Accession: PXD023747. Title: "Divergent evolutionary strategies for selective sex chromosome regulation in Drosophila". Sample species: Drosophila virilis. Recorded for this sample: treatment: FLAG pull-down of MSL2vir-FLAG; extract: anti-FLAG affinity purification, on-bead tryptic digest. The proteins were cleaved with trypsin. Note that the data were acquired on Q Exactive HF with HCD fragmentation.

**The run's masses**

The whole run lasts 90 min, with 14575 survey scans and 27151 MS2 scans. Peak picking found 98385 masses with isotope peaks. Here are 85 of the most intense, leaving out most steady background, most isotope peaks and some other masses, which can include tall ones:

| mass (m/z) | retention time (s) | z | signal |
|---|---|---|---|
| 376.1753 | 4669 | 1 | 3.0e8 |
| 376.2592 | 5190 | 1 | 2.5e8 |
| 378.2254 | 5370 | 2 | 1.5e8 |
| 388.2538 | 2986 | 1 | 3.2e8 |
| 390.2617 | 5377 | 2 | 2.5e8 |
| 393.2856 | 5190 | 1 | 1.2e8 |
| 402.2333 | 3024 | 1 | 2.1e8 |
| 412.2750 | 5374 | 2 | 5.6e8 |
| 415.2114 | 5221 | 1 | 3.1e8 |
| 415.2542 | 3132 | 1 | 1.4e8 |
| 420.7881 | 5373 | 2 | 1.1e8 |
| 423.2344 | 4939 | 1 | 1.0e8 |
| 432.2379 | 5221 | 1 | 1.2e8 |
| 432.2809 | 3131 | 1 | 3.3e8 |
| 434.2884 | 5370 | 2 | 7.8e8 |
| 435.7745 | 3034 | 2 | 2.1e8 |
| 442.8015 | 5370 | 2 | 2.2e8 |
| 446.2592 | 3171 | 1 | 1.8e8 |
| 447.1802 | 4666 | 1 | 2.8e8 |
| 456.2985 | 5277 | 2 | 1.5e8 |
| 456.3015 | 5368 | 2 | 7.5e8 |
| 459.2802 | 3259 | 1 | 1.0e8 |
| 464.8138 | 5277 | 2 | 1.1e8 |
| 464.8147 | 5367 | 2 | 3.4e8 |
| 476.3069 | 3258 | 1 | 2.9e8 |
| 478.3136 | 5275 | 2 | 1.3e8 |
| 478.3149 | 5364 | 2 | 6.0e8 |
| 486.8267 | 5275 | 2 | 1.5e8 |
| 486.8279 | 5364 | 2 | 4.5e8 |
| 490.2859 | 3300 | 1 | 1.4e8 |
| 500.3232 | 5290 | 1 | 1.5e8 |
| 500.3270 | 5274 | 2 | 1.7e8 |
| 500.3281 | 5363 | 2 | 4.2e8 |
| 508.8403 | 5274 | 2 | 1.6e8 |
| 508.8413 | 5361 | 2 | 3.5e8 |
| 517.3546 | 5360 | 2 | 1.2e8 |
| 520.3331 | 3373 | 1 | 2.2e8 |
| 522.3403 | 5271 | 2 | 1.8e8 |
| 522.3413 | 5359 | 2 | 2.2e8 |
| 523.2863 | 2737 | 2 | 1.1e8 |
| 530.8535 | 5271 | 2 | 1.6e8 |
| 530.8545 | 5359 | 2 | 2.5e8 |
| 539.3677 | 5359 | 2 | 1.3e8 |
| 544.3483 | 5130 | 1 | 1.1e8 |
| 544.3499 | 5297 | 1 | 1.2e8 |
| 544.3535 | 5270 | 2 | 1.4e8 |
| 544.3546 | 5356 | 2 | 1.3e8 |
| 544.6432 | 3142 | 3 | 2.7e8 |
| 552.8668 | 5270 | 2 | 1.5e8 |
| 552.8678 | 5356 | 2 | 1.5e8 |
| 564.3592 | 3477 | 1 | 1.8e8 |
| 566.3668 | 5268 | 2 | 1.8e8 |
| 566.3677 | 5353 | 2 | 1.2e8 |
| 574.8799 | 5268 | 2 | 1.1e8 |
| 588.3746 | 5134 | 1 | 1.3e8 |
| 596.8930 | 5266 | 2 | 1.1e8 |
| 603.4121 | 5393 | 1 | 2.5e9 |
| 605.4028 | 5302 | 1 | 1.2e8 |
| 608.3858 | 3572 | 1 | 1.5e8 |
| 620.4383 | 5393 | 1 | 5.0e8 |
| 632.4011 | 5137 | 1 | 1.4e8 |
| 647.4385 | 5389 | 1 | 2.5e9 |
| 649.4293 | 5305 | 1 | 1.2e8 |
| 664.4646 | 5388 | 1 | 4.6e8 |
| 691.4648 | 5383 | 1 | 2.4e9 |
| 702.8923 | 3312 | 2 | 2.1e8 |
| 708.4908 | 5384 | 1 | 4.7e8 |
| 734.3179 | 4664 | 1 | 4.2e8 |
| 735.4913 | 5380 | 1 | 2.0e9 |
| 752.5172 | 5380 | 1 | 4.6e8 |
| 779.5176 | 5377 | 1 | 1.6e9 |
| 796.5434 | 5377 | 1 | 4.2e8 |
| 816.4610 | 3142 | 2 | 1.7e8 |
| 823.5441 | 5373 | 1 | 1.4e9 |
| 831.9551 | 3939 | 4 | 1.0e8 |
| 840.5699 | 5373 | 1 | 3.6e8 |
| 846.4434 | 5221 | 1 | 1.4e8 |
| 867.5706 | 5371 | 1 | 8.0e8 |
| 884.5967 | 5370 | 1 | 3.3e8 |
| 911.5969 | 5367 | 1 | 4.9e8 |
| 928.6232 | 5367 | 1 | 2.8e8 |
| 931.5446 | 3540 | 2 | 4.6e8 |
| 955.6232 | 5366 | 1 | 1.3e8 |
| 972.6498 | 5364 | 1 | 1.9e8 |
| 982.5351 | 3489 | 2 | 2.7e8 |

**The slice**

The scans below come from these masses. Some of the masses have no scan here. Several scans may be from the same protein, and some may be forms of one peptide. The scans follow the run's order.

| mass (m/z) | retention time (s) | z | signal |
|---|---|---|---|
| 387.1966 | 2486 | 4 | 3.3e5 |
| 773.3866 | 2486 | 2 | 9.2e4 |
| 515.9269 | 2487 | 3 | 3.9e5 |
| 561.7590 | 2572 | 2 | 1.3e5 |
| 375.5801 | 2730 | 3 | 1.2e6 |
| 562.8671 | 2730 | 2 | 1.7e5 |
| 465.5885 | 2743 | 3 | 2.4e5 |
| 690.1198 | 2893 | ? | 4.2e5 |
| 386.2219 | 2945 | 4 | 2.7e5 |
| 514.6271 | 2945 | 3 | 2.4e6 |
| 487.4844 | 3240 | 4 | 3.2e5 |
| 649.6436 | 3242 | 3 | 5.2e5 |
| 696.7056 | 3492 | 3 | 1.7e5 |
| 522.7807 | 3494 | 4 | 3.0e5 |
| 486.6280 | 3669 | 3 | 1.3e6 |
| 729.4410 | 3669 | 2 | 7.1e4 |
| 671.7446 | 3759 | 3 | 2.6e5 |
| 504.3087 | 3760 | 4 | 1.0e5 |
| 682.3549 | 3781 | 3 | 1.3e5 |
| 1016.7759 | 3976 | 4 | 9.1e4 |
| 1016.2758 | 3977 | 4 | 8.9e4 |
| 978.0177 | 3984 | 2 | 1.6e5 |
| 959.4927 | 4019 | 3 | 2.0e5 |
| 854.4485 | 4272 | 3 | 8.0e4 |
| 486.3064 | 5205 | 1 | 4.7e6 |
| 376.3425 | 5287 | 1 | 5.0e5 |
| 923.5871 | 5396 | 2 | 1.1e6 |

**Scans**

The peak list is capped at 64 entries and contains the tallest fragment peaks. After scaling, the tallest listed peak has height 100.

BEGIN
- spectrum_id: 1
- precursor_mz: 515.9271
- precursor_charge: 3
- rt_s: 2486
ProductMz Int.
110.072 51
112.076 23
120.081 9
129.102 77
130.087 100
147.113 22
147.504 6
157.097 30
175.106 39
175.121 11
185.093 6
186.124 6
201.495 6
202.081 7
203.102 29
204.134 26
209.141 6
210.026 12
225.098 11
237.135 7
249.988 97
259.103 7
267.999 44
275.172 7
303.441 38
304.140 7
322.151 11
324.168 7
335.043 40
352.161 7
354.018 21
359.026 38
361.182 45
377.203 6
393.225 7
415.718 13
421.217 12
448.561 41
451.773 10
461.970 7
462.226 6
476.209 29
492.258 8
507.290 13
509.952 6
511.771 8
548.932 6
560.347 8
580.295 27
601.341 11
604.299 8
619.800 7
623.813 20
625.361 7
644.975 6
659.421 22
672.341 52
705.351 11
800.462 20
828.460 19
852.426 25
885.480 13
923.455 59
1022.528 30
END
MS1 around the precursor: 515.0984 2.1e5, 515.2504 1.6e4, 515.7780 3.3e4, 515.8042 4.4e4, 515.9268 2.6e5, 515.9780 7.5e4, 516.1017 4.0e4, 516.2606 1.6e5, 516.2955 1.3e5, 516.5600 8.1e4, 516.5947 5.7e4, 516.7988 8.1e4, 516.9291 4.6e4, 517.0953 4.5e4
Rank 1: TTPSHVAFTKDGER
Confidence: almost certain, 99%
Source protein: Heat shock 70 kDa protein cognate 5 (Dvir\GJ19961, B4LMH0)
Assignments: 175.121: y1; 361.182: y3; 476.209: y4; 604.299: y5; 705.351: y6; 852.426: y7; 923.455: y8; 462.226: y8(2+); 1022.528: y9; 511.771: y9(2+); 580.295: y10(2+); 623.813: y11(2+); 672.341: y12(2+); 448.561: y12(3+); 203.102: b2; 421.217: b8(2+); 185.093: b2-H2O; 175.106: a2; 304.140: internal PSH-H2O; 322.151: internal PSH; 324.168: internal SHV; 492.258: internal PSHVA; 110.072: immonium H; 120.081: immonium F

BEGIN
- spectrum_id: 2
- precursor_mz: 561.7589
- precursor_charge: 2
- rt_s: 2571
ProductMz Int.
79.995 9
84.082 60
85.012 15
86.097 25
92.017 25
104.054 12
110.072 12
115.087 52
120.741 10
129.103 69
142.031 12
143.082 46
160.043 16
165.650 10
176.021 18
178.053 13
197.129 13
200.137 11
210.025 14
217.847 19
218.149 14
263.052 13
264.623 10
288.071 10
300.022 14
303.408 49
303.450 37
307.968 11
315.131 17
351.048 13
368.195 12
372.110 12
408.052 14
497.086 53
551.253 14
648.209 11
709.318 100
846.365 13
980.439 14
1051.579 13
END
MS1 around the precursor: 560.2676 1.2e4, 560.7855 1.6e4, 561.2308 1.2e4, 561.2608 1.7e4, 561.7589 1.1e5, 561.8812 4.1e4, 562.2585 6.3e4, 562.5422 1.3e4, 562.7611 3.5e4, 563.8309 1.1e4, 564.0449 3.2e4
Rank 1: AADGVSASDMAK
Confidence: highly likely, 90%
Source protein: RRM domain-containing protein (Dvir\GJ21111, B4LMM0)
Assignments: 218.149: y2; 551.253: y5; 709.318: y7; 980.439: y10; 143.082: b2; 315.131: b4; 129.103: y1-H2O; 115.087: a2; 84.082: immonium K-NH3; 104.054: immonium M

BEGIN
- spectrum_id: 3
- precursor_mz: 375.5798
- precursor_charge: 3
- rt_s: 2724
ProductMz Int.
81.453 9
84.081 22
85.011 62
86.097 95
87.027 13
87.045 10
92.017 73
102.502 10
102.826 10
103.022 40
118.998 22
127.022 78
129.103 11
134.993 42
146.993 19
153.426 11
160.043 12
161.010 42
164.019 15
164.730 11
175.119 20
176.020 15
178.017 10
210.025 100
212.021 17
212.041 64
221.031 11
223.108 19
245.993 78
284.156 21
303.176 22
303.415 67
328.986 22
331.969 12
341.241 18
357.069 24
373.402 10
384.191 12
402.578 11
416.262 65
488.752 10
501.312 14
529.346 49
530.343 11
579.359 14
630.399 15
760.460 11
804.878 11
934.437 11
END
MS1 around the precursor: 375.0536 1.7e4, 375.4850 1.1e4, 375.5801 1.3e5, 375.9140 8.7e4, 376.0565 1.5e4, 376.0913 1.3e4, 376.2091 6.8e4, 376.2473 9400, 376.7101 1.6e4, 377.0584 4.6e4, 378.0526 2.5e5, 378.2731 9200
Rank 1: KRIPTLLQR
Confidence: highly likely, 85%
Source protein: RNA cytidine acetyltransferase (Dvir\GJ15181, B4MD85)
Assignments: 175.119: y1; 303.176: y2; 416.262: y3; 529.346: y4; 630.399: y5; 579.359: b5-NH3; 84.081: immonium K-NH3; 86.097: immonium L/I

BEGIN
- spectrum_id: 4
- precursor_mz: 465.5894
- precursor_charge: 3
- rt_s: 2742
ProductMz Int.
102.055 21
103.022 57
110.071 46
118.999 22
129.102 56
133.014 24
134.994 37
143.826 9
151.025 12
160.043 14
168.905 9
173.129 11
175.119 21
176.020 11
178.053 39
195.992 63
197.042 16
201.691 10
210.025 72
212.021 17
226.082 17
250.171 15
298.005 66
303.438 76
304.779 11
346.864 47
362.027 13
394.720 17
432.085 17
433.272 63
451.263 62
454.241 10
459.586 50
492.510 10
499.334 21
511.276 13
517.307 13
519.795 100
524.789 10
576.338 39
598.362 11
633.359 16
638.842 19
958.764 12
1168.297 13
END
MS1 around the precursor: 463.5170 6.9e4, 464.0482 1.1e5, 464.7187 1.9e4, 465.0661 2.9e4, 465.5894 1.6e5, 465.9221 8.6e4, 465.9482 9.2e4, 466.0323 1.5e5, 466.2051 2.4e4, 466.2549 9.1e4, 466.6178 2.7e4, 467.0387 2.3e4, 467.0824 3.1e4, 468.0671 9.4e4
Rank 1: ENLHLRDQITR
Confidence: almost certain, 99%
Source protein: Uncharacterized protein, isoform A (Dvir\GJ16028, B4MB21)
Assignments: 175.119: y1; 517.307: y4; 394.720: y6(2+); 451.263: y7(2+); 519.795: y8(2+); 346.864: y8(3+); 576.338: y9(2+); 633.359: y10(2+); 511.276: y8-NH3(2+); 226.082: b2-H2O; 102.055: a1; 459.586: p-H2O(3+); 110.071: immonium H

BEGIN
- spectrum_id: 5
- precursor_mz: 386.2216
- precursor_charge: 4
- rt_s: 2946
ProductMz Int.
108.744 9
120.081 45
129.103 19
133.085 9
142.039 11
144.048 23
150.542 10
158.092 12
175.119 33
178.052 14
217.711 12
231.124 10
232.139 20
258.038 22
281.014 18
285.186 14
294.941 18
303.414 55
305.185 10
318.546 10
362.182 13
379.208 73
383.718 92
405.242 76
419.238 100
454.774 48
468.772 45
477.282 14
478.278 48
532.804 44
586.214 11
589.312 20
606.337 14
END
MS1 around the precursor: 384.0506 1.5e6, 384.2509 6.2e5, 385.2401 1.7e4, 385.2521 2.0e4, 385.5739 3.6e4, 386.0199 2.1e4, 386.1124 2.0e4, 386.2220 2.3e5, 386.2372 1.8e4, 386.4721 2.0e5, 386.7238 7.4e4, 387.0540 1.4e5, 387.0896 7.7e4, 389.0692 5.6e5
Rank 1: RREPVQAVQVFGR
Confidence: almost certain, 99%
Source protein: Small ribosomal subunit protein uS9 (Dvir\GJ21938, B4LPS9)
Assignments: 175.119: y1; 232.139: y2; 379.208: y3; 478.278: y4; 606.337: y5; 383.718: b6(2+); 419.238: b7(2+); 468.772: b8(2+); 532.804: b9(2+); 158.092: y1-NH3; 362.182: y3-NH3; 589.312: y5-NH3; 120.081: immonium F

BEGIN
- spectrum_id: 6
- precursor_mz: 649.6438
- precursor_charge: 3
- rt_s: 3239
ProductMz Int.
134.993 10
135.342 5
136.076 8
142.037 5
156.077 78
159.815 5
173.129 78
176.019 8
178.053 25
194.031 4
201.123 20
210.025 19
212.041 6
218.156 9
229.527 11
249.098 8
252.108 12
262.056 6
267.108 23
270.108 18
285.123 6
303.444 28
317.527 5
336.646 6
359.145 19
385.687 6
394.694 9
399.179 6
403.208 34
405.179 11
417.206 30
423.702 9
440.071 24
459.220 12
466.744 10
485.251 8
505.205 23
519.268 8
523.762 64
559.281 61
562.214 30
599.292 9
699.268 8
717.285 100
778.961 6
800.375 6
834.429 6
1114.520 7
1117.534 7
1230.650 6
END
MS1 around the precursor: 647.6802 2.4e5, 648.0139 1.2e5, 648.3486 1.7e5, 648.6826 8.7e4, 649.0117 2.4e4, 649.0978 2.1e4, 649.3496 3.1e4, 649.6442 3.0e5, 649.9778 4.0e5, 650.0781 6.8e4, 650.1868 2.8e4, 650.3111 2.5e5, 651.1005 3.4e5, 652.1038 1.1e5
Rank 1: SLFHNPHVNALPDGYEH
Confidence: almost certain, 99%
Source protein: Uncharacterized protein (Dvir\GJ22345, B4LLW1)
Assignments: 156.077: y1; 285.123: y2; 505.205: y4; 717.285: y6; 359.145: y6(2+); 1114.520: y10; 800.375: y14(2+); 201.123: b2; 485.251: b4; 599.292: b5; 417.206: b7(2+); 466.744: b8(2+); 523.762: b9(2+); 559.281: b10(2+); 1230.650: b11; 267.108: y2-H2O; 699.268: y6-H2O; 173.129: a2; 252.108: internal HN; 270.108: internal PDG; 399.179: internal FHN; 519.268: internal PHVNA; 562.214: internal PDGYE; 136.076: immonium Y

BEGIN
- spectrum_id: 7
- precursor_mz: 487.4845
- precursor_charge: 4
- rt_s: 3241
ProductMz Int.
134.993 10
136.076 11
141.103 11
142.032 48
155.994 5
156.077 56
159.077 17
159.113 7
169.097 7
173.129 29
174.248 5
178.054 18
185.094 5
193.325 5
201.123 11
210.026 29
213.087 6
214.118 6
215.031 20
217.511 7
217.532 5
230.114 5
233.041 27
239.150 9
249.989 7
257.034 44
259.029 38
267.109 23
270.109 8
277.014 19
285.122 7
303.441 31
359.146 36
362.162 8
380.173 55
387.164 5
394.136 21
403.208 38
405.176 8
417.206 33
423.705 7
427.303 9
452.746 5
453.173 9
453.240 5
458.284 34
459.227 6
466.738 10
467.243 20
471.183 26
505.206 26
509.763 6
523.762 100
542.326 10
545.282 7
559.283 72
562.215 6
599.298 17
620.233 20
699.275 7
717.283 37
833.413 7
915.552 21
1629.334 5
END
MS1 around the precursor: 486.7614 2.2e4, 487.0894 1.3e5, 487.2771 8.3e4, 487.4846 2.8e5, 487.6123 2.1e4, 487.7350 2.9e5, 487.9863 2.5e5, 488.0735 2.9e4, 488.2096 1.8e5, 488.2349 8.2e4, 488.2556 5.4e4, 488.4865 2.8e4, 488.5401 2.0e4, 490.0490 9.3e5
The same neutral mass as scan 6, at another charge and at about the same time. The peaks in common include scan 6's b8(2+), b9(2+), b10(2+), y1, y2, y4, y6 and y6(2+).
Rank 1: SLFHNPHVNALPDGYEH
Confidence: almost certain, 99%
Source protein: Uncharacterized protein (Dvir\GJ22345, B4LLW1)
Assignments: 156.077: y1; 285.122: y2; 505.206: y4; 620.233: y5; 717.283: y6; 359.146: y6(2+); 201.123: b2; 599.298: b5; 833.413: b7; 417.206: b7(2+); 466.738: b8(2+); 523.762: b9(2+); 559.283: b10(2+); 267.109: y2-H2O; 699.275: y6-H2O; 467.243: b4-H2O; 173.129: a2; 185.094: internal PD-CO; 213.087: internal PD; 214.118: internal VN; 270.109: internal PDG; 562.215: internal PDGYE; 136.076: immonium Y

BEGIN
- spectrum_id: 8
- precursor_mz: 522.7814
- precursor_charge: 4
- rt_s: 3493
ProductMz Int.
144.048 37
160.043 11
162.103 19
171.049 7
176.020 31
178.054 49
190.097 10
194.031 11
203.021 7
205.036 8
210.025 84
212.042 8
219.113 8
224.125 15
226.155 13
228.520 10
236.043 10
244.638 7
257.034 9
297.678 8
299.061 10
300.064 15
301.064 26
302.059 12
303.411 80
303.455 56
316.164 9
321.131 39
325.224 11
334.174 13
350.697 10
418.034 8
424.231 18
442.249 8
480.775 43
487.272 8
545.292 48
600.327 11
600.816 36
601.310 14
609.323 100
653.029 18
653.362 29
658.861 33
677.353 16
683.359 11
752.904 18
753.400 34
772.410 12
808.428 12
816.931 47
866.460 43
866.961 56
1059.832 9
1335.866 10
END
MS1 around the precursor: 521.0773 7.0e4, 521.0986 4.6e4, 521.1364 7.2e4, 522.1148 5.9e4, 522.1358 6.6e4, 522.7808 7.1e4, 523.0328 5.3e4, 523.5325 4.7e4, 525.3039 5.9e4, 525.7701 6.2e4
Rank 1: MPKVQSTVQELFGRQPSR
Confidence: almost certain, 99%
Source protein: Heat shock 70 kDa protein cognate 5 (Dvir\GJ19961, B4LMH0)
Assignments: 487.272: y4; 350.697: y6(2+); 424.231: y7(2+); 480.775: y8(2+); 545.292: y9(2+); 609.323: y10(2+); 658.861: y11(2+); 752.904: y13(2+); 816.931: y14(2+); 866.460: y15(2+); 653.029: y17(3+); 772.410: b7; 683.359: y6-NH3; 600.327: y10-H2O(2+); 600.816: y10-NH3(2+); 808.428: y14-NH3(2+); 325.224: internal PKV; 653.362: y17(3+) iso1; 866.961: y15(2+) iso1

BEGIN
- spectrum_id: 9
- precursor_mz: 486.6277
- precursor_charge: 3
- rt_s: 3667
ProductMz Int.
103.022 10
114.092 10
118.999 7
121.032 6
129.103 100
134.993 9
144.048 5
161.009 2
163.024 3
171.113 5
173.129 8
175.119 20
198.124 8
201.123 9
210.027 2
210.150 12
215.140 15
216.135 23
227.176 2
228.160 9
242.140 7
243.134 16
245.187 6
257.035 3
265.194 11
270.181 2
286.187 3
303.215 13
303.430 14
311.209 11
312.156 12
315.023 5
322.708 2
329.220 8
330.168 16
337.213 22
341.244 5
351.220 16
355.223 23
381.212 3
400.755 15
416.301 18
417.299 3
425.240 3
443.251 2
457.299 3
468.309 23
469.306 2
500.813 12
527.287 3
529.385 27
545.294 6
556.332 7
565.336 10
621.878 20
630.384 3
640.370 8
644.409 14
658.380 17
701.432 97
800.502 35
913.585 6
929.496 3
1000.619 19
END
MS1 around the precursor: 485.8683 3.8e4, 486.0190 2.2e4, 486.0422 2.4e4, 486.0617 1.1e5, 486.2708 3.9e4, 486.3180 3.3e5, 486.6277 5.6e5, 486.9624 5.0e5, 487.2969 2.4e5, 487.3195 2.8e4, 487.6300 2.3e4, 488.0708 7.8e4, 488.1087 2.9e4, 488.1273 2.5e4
Rank 1: SKLESLVGDLIKR
Confidence: almost certain, 99%
Source protein: Heat shock 70 kDa protein cognate 5 (Dvir\GJ19961, B4LMH0)
Assignments: 175.119: y1; 303.215: y2; 416.301: y3; 529.385: y4; 265.194: y4(2+); 644.409: y5; 322.708: y5(2+); 701.432: y6; 351.220: y6(2+); 800.502: y7; 400.755: y7(2+); 913.585: y8; 457.299: y8(2+); 1000.619: y9; 500.813: y9(2+); 565.336: y10(2+); 621.878: y11(2+); 216.135: b2; 329.220: b3; 545.294: b5; 658.380: b6; 929.496: b9; 286.187: y2-NH3; 556.332: y10-H2O(2+); 198.124: b2-H2O; 311.209: b3-H2O; 527.287: b5-H2O; 640.370: b6-H2O; 630.384: a6; 173.129: internal SL-CO; 201.123: internal SL; 215.140: internal LE-CO; 227.176: internal LI; 243.134: internal LE; 270.181: internal LVG; 312.156: internal LES-H2O; 330.168: internal LES; 443.251: internal LESL

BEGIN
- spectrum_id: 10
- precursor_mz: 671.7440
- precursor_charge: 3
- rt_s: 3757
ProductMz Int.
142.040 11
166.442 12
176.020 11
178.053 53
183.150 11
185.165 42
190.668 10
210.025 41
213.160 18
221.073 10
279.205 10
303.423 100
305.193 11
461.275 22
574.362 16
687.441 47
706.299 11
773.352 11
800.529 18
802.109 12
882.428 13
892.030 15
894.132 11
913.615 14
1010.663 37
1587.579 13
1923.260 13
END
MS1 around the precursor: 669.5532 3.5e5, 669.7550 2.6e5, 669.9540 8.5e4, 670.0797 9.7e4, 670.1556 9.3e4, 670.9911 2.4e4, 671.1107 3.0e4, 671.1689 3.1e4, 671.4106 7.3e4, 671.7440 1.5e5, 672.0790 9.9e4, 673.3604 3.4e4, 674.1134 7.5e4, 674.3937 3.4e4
Rank 1: VLQYKLQEPLLLLGKEK isolated at M+1
Confidence: highly likely, 90%
Source protein: Small ribosomal subunit protein uS9 (Dvir\GJ21938, B4LPS9)
Assignments: 461.275: y4; 574.362: y5; 687.441: y6; 800.529: y7; 913.615: y8; 1010.663: y9; 213.160: b2; 892.030: y15-NH3(2+); 185.165: a2

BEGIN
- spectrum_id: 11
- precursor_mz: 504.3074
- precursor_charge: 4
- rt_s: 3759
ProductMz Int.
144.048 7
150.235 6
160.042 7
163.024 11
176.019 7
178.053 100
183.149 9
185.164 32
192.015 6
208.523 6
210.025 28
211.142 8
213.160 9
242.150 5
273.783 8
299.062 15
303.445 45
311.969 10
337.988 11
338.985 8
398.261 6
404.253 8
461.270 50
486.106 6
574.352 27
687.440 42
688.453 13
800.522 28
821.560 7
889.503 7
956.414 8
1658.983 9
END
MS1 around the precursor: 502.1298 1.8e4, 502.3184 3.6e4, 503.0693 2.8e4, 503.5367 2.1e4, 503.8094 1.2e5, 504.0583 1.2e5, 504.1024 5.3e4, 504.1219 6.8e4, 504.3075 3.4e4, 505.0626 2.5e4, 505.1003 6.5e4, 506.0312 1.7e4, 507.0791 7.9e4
Rank 1: VLQYKLQ[Deamidated]EPLLLLGKEK isolated at M+1
Confidence: about even, 45%
Other candidates: VLQ[Deamidated]YKLQEPLLLLGKEK isolated at M+1 (less likely, 30%); VLQYKLQEPLLLLGKEK isolated at M+2 (less likely, 10%)
Source protein: Small ribosomal subunit protein uS9 (Dvir\GJ21938, B4LPS9)
Assignments under the best match: 404.253: y3; 461.270: y4; 574.352: y5; 687.440: y6; 800.522: y7; 213.160: b2; 185.164: a2

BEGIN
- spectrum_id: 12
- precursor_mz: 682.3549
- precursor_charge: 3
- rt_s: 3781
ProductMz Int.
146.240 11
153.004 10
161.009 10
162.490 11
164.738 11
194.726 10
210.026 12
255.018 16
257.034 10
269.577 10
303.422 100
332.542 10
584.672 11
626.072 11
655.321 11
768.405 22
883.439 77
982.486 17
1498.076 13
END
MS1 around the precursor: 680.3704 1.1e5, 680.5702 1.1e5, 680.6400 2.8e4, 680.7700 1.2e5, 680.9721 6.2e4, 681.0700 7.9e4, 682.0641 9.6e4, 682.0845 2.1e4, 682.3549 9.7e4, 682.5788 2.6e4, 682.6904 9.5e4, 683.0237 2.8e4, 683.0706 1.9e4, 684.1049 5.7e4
Rank 1: IAHGKVDVNEVDLFDAFR
Confidence: about even, 60%
Source protein: RNA cytidine acetyltransferase (Dvir\GJ15181, B4MD85), if the peptide is right
Assignments: 655.321: y5; 768.405: y6; 883.439: y7; 982.486: y8

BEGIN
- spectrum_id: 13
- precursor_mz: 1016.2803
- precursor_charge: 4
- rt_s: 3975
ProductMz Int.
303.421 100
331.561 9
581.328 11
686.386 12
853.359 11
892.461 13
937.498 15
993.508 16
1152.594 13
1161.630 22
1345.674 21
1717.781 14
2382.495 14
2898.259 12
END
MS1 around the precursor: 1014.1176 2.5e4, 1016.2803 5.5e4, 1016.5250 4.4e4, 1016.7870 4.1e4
Rank 1: SVLEQHIEGGMLQESELPRGEELQPLSLSIDKELEK isolated at M+1
Confidence: about even, 60%
Source protein: RNA cytidine acetyltransferase (Dvir\GJ15181, B4MD85), if the peptide is right
Assignments: 1161.630: y10; 581.328: y10(2+); 686.386: y12(2+); 993.508: b9; 1345.674: b24(2+)

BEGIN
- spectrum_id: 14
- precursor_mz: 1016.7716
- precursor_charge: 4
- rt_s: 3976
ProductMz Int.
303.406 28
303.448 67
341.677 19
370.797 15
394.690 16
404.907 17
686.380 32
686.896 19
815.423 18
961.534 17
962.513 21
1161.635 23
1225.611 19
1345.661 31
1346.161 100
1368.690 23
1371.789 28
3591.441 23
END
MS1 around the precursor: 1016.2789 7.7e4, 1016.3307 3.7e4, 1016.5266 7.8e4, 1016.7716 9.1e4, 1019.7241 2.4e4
Rank 1: SVLEQHIEGGMLQESELPRGEELQ[Deamidated]PLSLSIDKELEK isolated at M+2
Confidence: less likely, 20%
Other candidates: SVLEQHIEGGMLQ[Deamidated]ESELPRGEELQPLSLSIDKELEK isolated at M+2 (less likely, 15%); SVLEQ[Deamidated]HIEGGMLQESELPRGEELQPLSLSIDKELEK isolated at M+2 (less likely, 15%); SVLEQHIEGGMLQESELPRGEELQPLSLSIDKELEK isolated at M+3 (less likely, 10%)
Source protein: RNA cytidine acetyltransferase (Dvir\GJ15181, B4MD85), if the peptide is right
Assignments under the best match: 961.534: y8; 1161.635: y10; 1371.789: y12; 686.380: y12(2+); 1346.161: b24(2+)

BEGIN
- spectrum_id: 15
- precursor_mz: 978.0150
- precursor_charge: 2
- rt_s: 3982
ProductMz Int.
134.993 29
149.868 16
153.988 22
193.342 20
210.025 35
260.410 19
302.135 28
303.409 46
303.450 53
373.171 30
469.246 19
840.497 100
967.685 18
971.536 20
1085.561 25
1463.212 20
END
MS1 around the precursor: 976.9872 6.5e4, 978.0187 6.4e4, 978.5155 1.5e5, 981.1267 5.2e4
Rank 1: SVDAIAAELNMPGNQLLAK
Confidence: highly likely, 90%
Source protein: RNA cytidine acetyltransferase (Dvir\GJ15181, B4MD85)
Assignments: 840.497: y8; 971.536: y9; 302.135: b3; 373.171: b4

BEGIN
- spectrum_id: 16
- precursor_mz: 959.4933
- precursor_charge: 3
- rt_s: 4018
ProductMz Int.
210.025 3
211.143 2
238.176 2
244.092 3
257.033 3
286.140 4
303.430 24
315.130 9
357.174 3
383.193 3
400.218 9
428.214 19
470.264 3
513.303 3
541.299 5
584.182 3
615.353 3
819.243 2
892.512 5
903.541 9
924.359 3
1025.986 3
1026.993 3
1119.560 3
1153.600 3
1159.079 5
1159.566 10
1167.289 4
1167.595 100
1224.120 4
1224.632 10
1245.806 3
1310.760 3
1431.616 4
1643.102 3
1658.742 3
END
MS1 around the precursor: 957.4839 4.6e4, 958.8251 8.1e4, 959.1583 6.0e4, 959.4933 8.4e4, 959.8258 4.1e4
Rank 1: AAGDLIPWNVAEQYGDRDFPKLSGVR isolated at M+2
Confidence: about even, 60%
Source protein: RNA cytidine acetyltransferase (Dvir\GJ15181, B4MD85), if the peptide is right
Assignments: 903.541: y8; 1167.595: y20(2+); 1224.120: y21(2+); 315.130: b4; 428.214: b5; 541.299: b6; 1159.079: y20-NH3(2+); 400.218: a5; 513.303: a6; 211.143: internal IP; 244.092: internal AGD; 286.140: internal GDL; 357.174: internal AGDL; 1224.632: y21(2+) iso1

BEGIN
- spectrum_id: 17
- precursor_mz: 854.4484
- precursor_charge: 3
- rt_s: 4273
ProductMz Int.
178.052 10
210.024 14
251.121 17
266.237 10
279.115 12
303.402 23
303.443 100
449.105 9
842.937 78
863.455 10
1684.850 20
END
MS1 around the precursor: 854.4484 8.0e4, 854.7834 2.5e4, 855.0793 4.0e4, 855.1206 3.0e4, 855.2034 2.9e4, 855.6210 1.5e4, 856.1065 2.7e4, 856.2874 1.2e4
Rank 1: FMVQSVLAPQDADLTDLNKLWR isolated at M+1
Confidence: about even, 60%
Source protein: Uncharacterized protein, isoform A (Dvir\GJ16028, B4MB21), if the peptide is right
Assignments: 1684.850: y14; 842.937: y14(2+); 279.115: b2; 251.121: a2

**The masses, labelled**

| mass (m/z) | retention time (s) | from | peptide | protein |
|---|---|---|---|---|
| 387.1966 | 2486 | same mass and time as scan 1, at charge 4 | TTPSHVAFTKDGER | Heat shock 70 kDa protein cognate 5 (B4LMH0) |
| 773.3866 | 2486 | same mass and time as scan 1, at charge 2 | TTPSHVAFTKDGER | Heat shock 70 kDa protein cognate 5 (B4LMH0) |
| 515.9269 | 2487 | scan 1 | TTPSHVAFTKDGER | Heat shock 70 kDa protein cognate 5 (B4LMH0) |
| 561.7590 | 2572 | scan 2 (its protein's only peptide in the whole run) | AADGVSASDMAK | RRM domain-containing protein (B4LMM0) (rests on one peptide) |
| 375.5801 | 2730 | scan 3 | KRIPTLLQR | RNA cytidine acetyltransferase (B4MD85) |
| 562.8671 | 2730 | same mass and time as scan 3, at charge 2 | KRIPTLLQR | RNA cytidine acetyltransferase (B4MD85) |
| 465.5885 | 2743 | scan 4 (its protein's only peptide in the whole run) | ENLHLRDQITR | Uncharacterized protein, isoform A (B4MB21) (rests on one peptide) |
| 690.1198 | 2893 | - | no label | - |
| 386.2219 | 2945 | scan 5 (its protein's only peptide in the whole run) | RREPVQAVQVFGR | Small ribosomal subunit protein uS9 (B4LPS9) (rests on one peptide) |
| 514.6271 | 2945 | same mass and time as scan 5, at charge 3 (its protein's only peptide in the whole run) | RREPVQAVQVFGR | Small ribosomal subunit protein uS9 (B4LPS9) (rests on one peptide) |
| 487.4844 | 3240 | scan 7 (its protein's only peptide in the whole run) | SLFHNPHVNALPDGYEH | Uncharacterized protein (B4LLW1) (rests on one peptide) |
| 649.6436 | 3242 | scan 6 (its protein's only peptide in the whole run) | SLFHNPHVNALPDGYEH | Uncharacterized protein (B4LLW1) (rests on one peptide) |
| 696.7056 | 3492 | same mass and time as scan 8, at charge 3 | MPKVQSTVQELFGRQPSR | Heat shock 70 kDa protein cognate 5 (B4LMH0) |
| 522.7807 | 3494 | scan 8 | MPKVQSTVQELFGRQPSR | Heat shock 70 kDa protein cognate 5 (B4LMH0) |
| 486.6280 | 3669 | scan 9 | SKLESLVGDLIKR | Heat shock 70 kDa protein cognate 5 (B4LMH0) |
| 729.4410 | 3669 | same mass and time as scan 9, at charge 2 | SKLESLVGDLIKR | Heat shock 70 kDa protein cognate 5 (B4LMH0) |
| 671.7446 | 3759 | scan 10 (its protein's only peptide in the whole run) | VLQYKLQEPLLLLGKEK isolated at M+1 | Small ribosomal subunit protein uS9 (B4LPS9) (rests on one peptide) |
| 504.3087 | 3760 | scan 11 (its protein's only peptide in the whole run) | VLQYKLQ[Deamidated]EPLLLLGKEK isolated at M+1 (uncertain) | Small ribosomal subunit protein uS9 (B4LPS9) (rests on one peptide) |
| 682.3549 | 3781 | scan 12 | IAHGKVDVNEVDLFDAFR (uncertain) | RNA cytidine acetyltransferase (B4MD85), if the peptide is right |
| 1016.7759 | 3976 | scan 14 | SVLEQHIEGGMLQESELPRGEELQ[Deamidated]PLSLSIDKELEK isolated at M+2 (only a guess) | RNA cytidine acetyltransferase (B4MD85), if the peptide is right |
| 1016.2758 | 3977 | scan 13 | SVLEQHIEGGMLQESELPRGEELQPLSLSIDKELEK isolated at M+1 (uncertain) | RNA cytidine acetyltransferase (B4MD85), if the peptide is right |
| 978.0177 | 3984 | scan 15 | SVDAIAAELNMPGNQLLAK | RNA cytidine acetyltransferase (B4MD85) |
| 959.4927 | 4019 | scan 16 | AAGDLIPWNVAEQYGDRDFPKLSGVR isolated at M+2 (uncertain) | RNA cytidine acetyltransferase (B4MD85), if the peptide is right |
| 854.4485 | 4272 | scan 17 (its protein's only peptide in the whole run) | FMVQSVLAPQDADLTDLNKLWR isolated at M+1 (uncertain) | Uncharacterized protein, isoform A (B4MB21), if the peptide is right (rests on one peptide) |
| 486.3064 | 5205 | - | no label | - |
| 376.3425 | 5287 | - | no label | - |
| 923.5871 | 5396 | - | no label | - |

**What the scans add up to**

- Scans 1, 8 and 9: 3 peptides of Heat shock 70 kDa protein cognate 5 (Dvir\GJ19961, B4LMH0). These scans cover residues 86-99, 350-362 and 393-410 of its 687 residues.
- Scans 3 and 15: 2 peptides of RNA cytidine acetyltransferase (Dvir\GJ15181, B4MD85). These scans cover residues 662-670 and 847-865 of its 1010 residues. Scans 12, 13, 14 and 16 may belong here too.
- Scans 5, 10 and 11: 2 peptides of Small ribosomal subunit protein uS9 (Dvir\GJ21938, B4LPS9). These scans cover residues 5-17 and 48-64 of its 148 residues.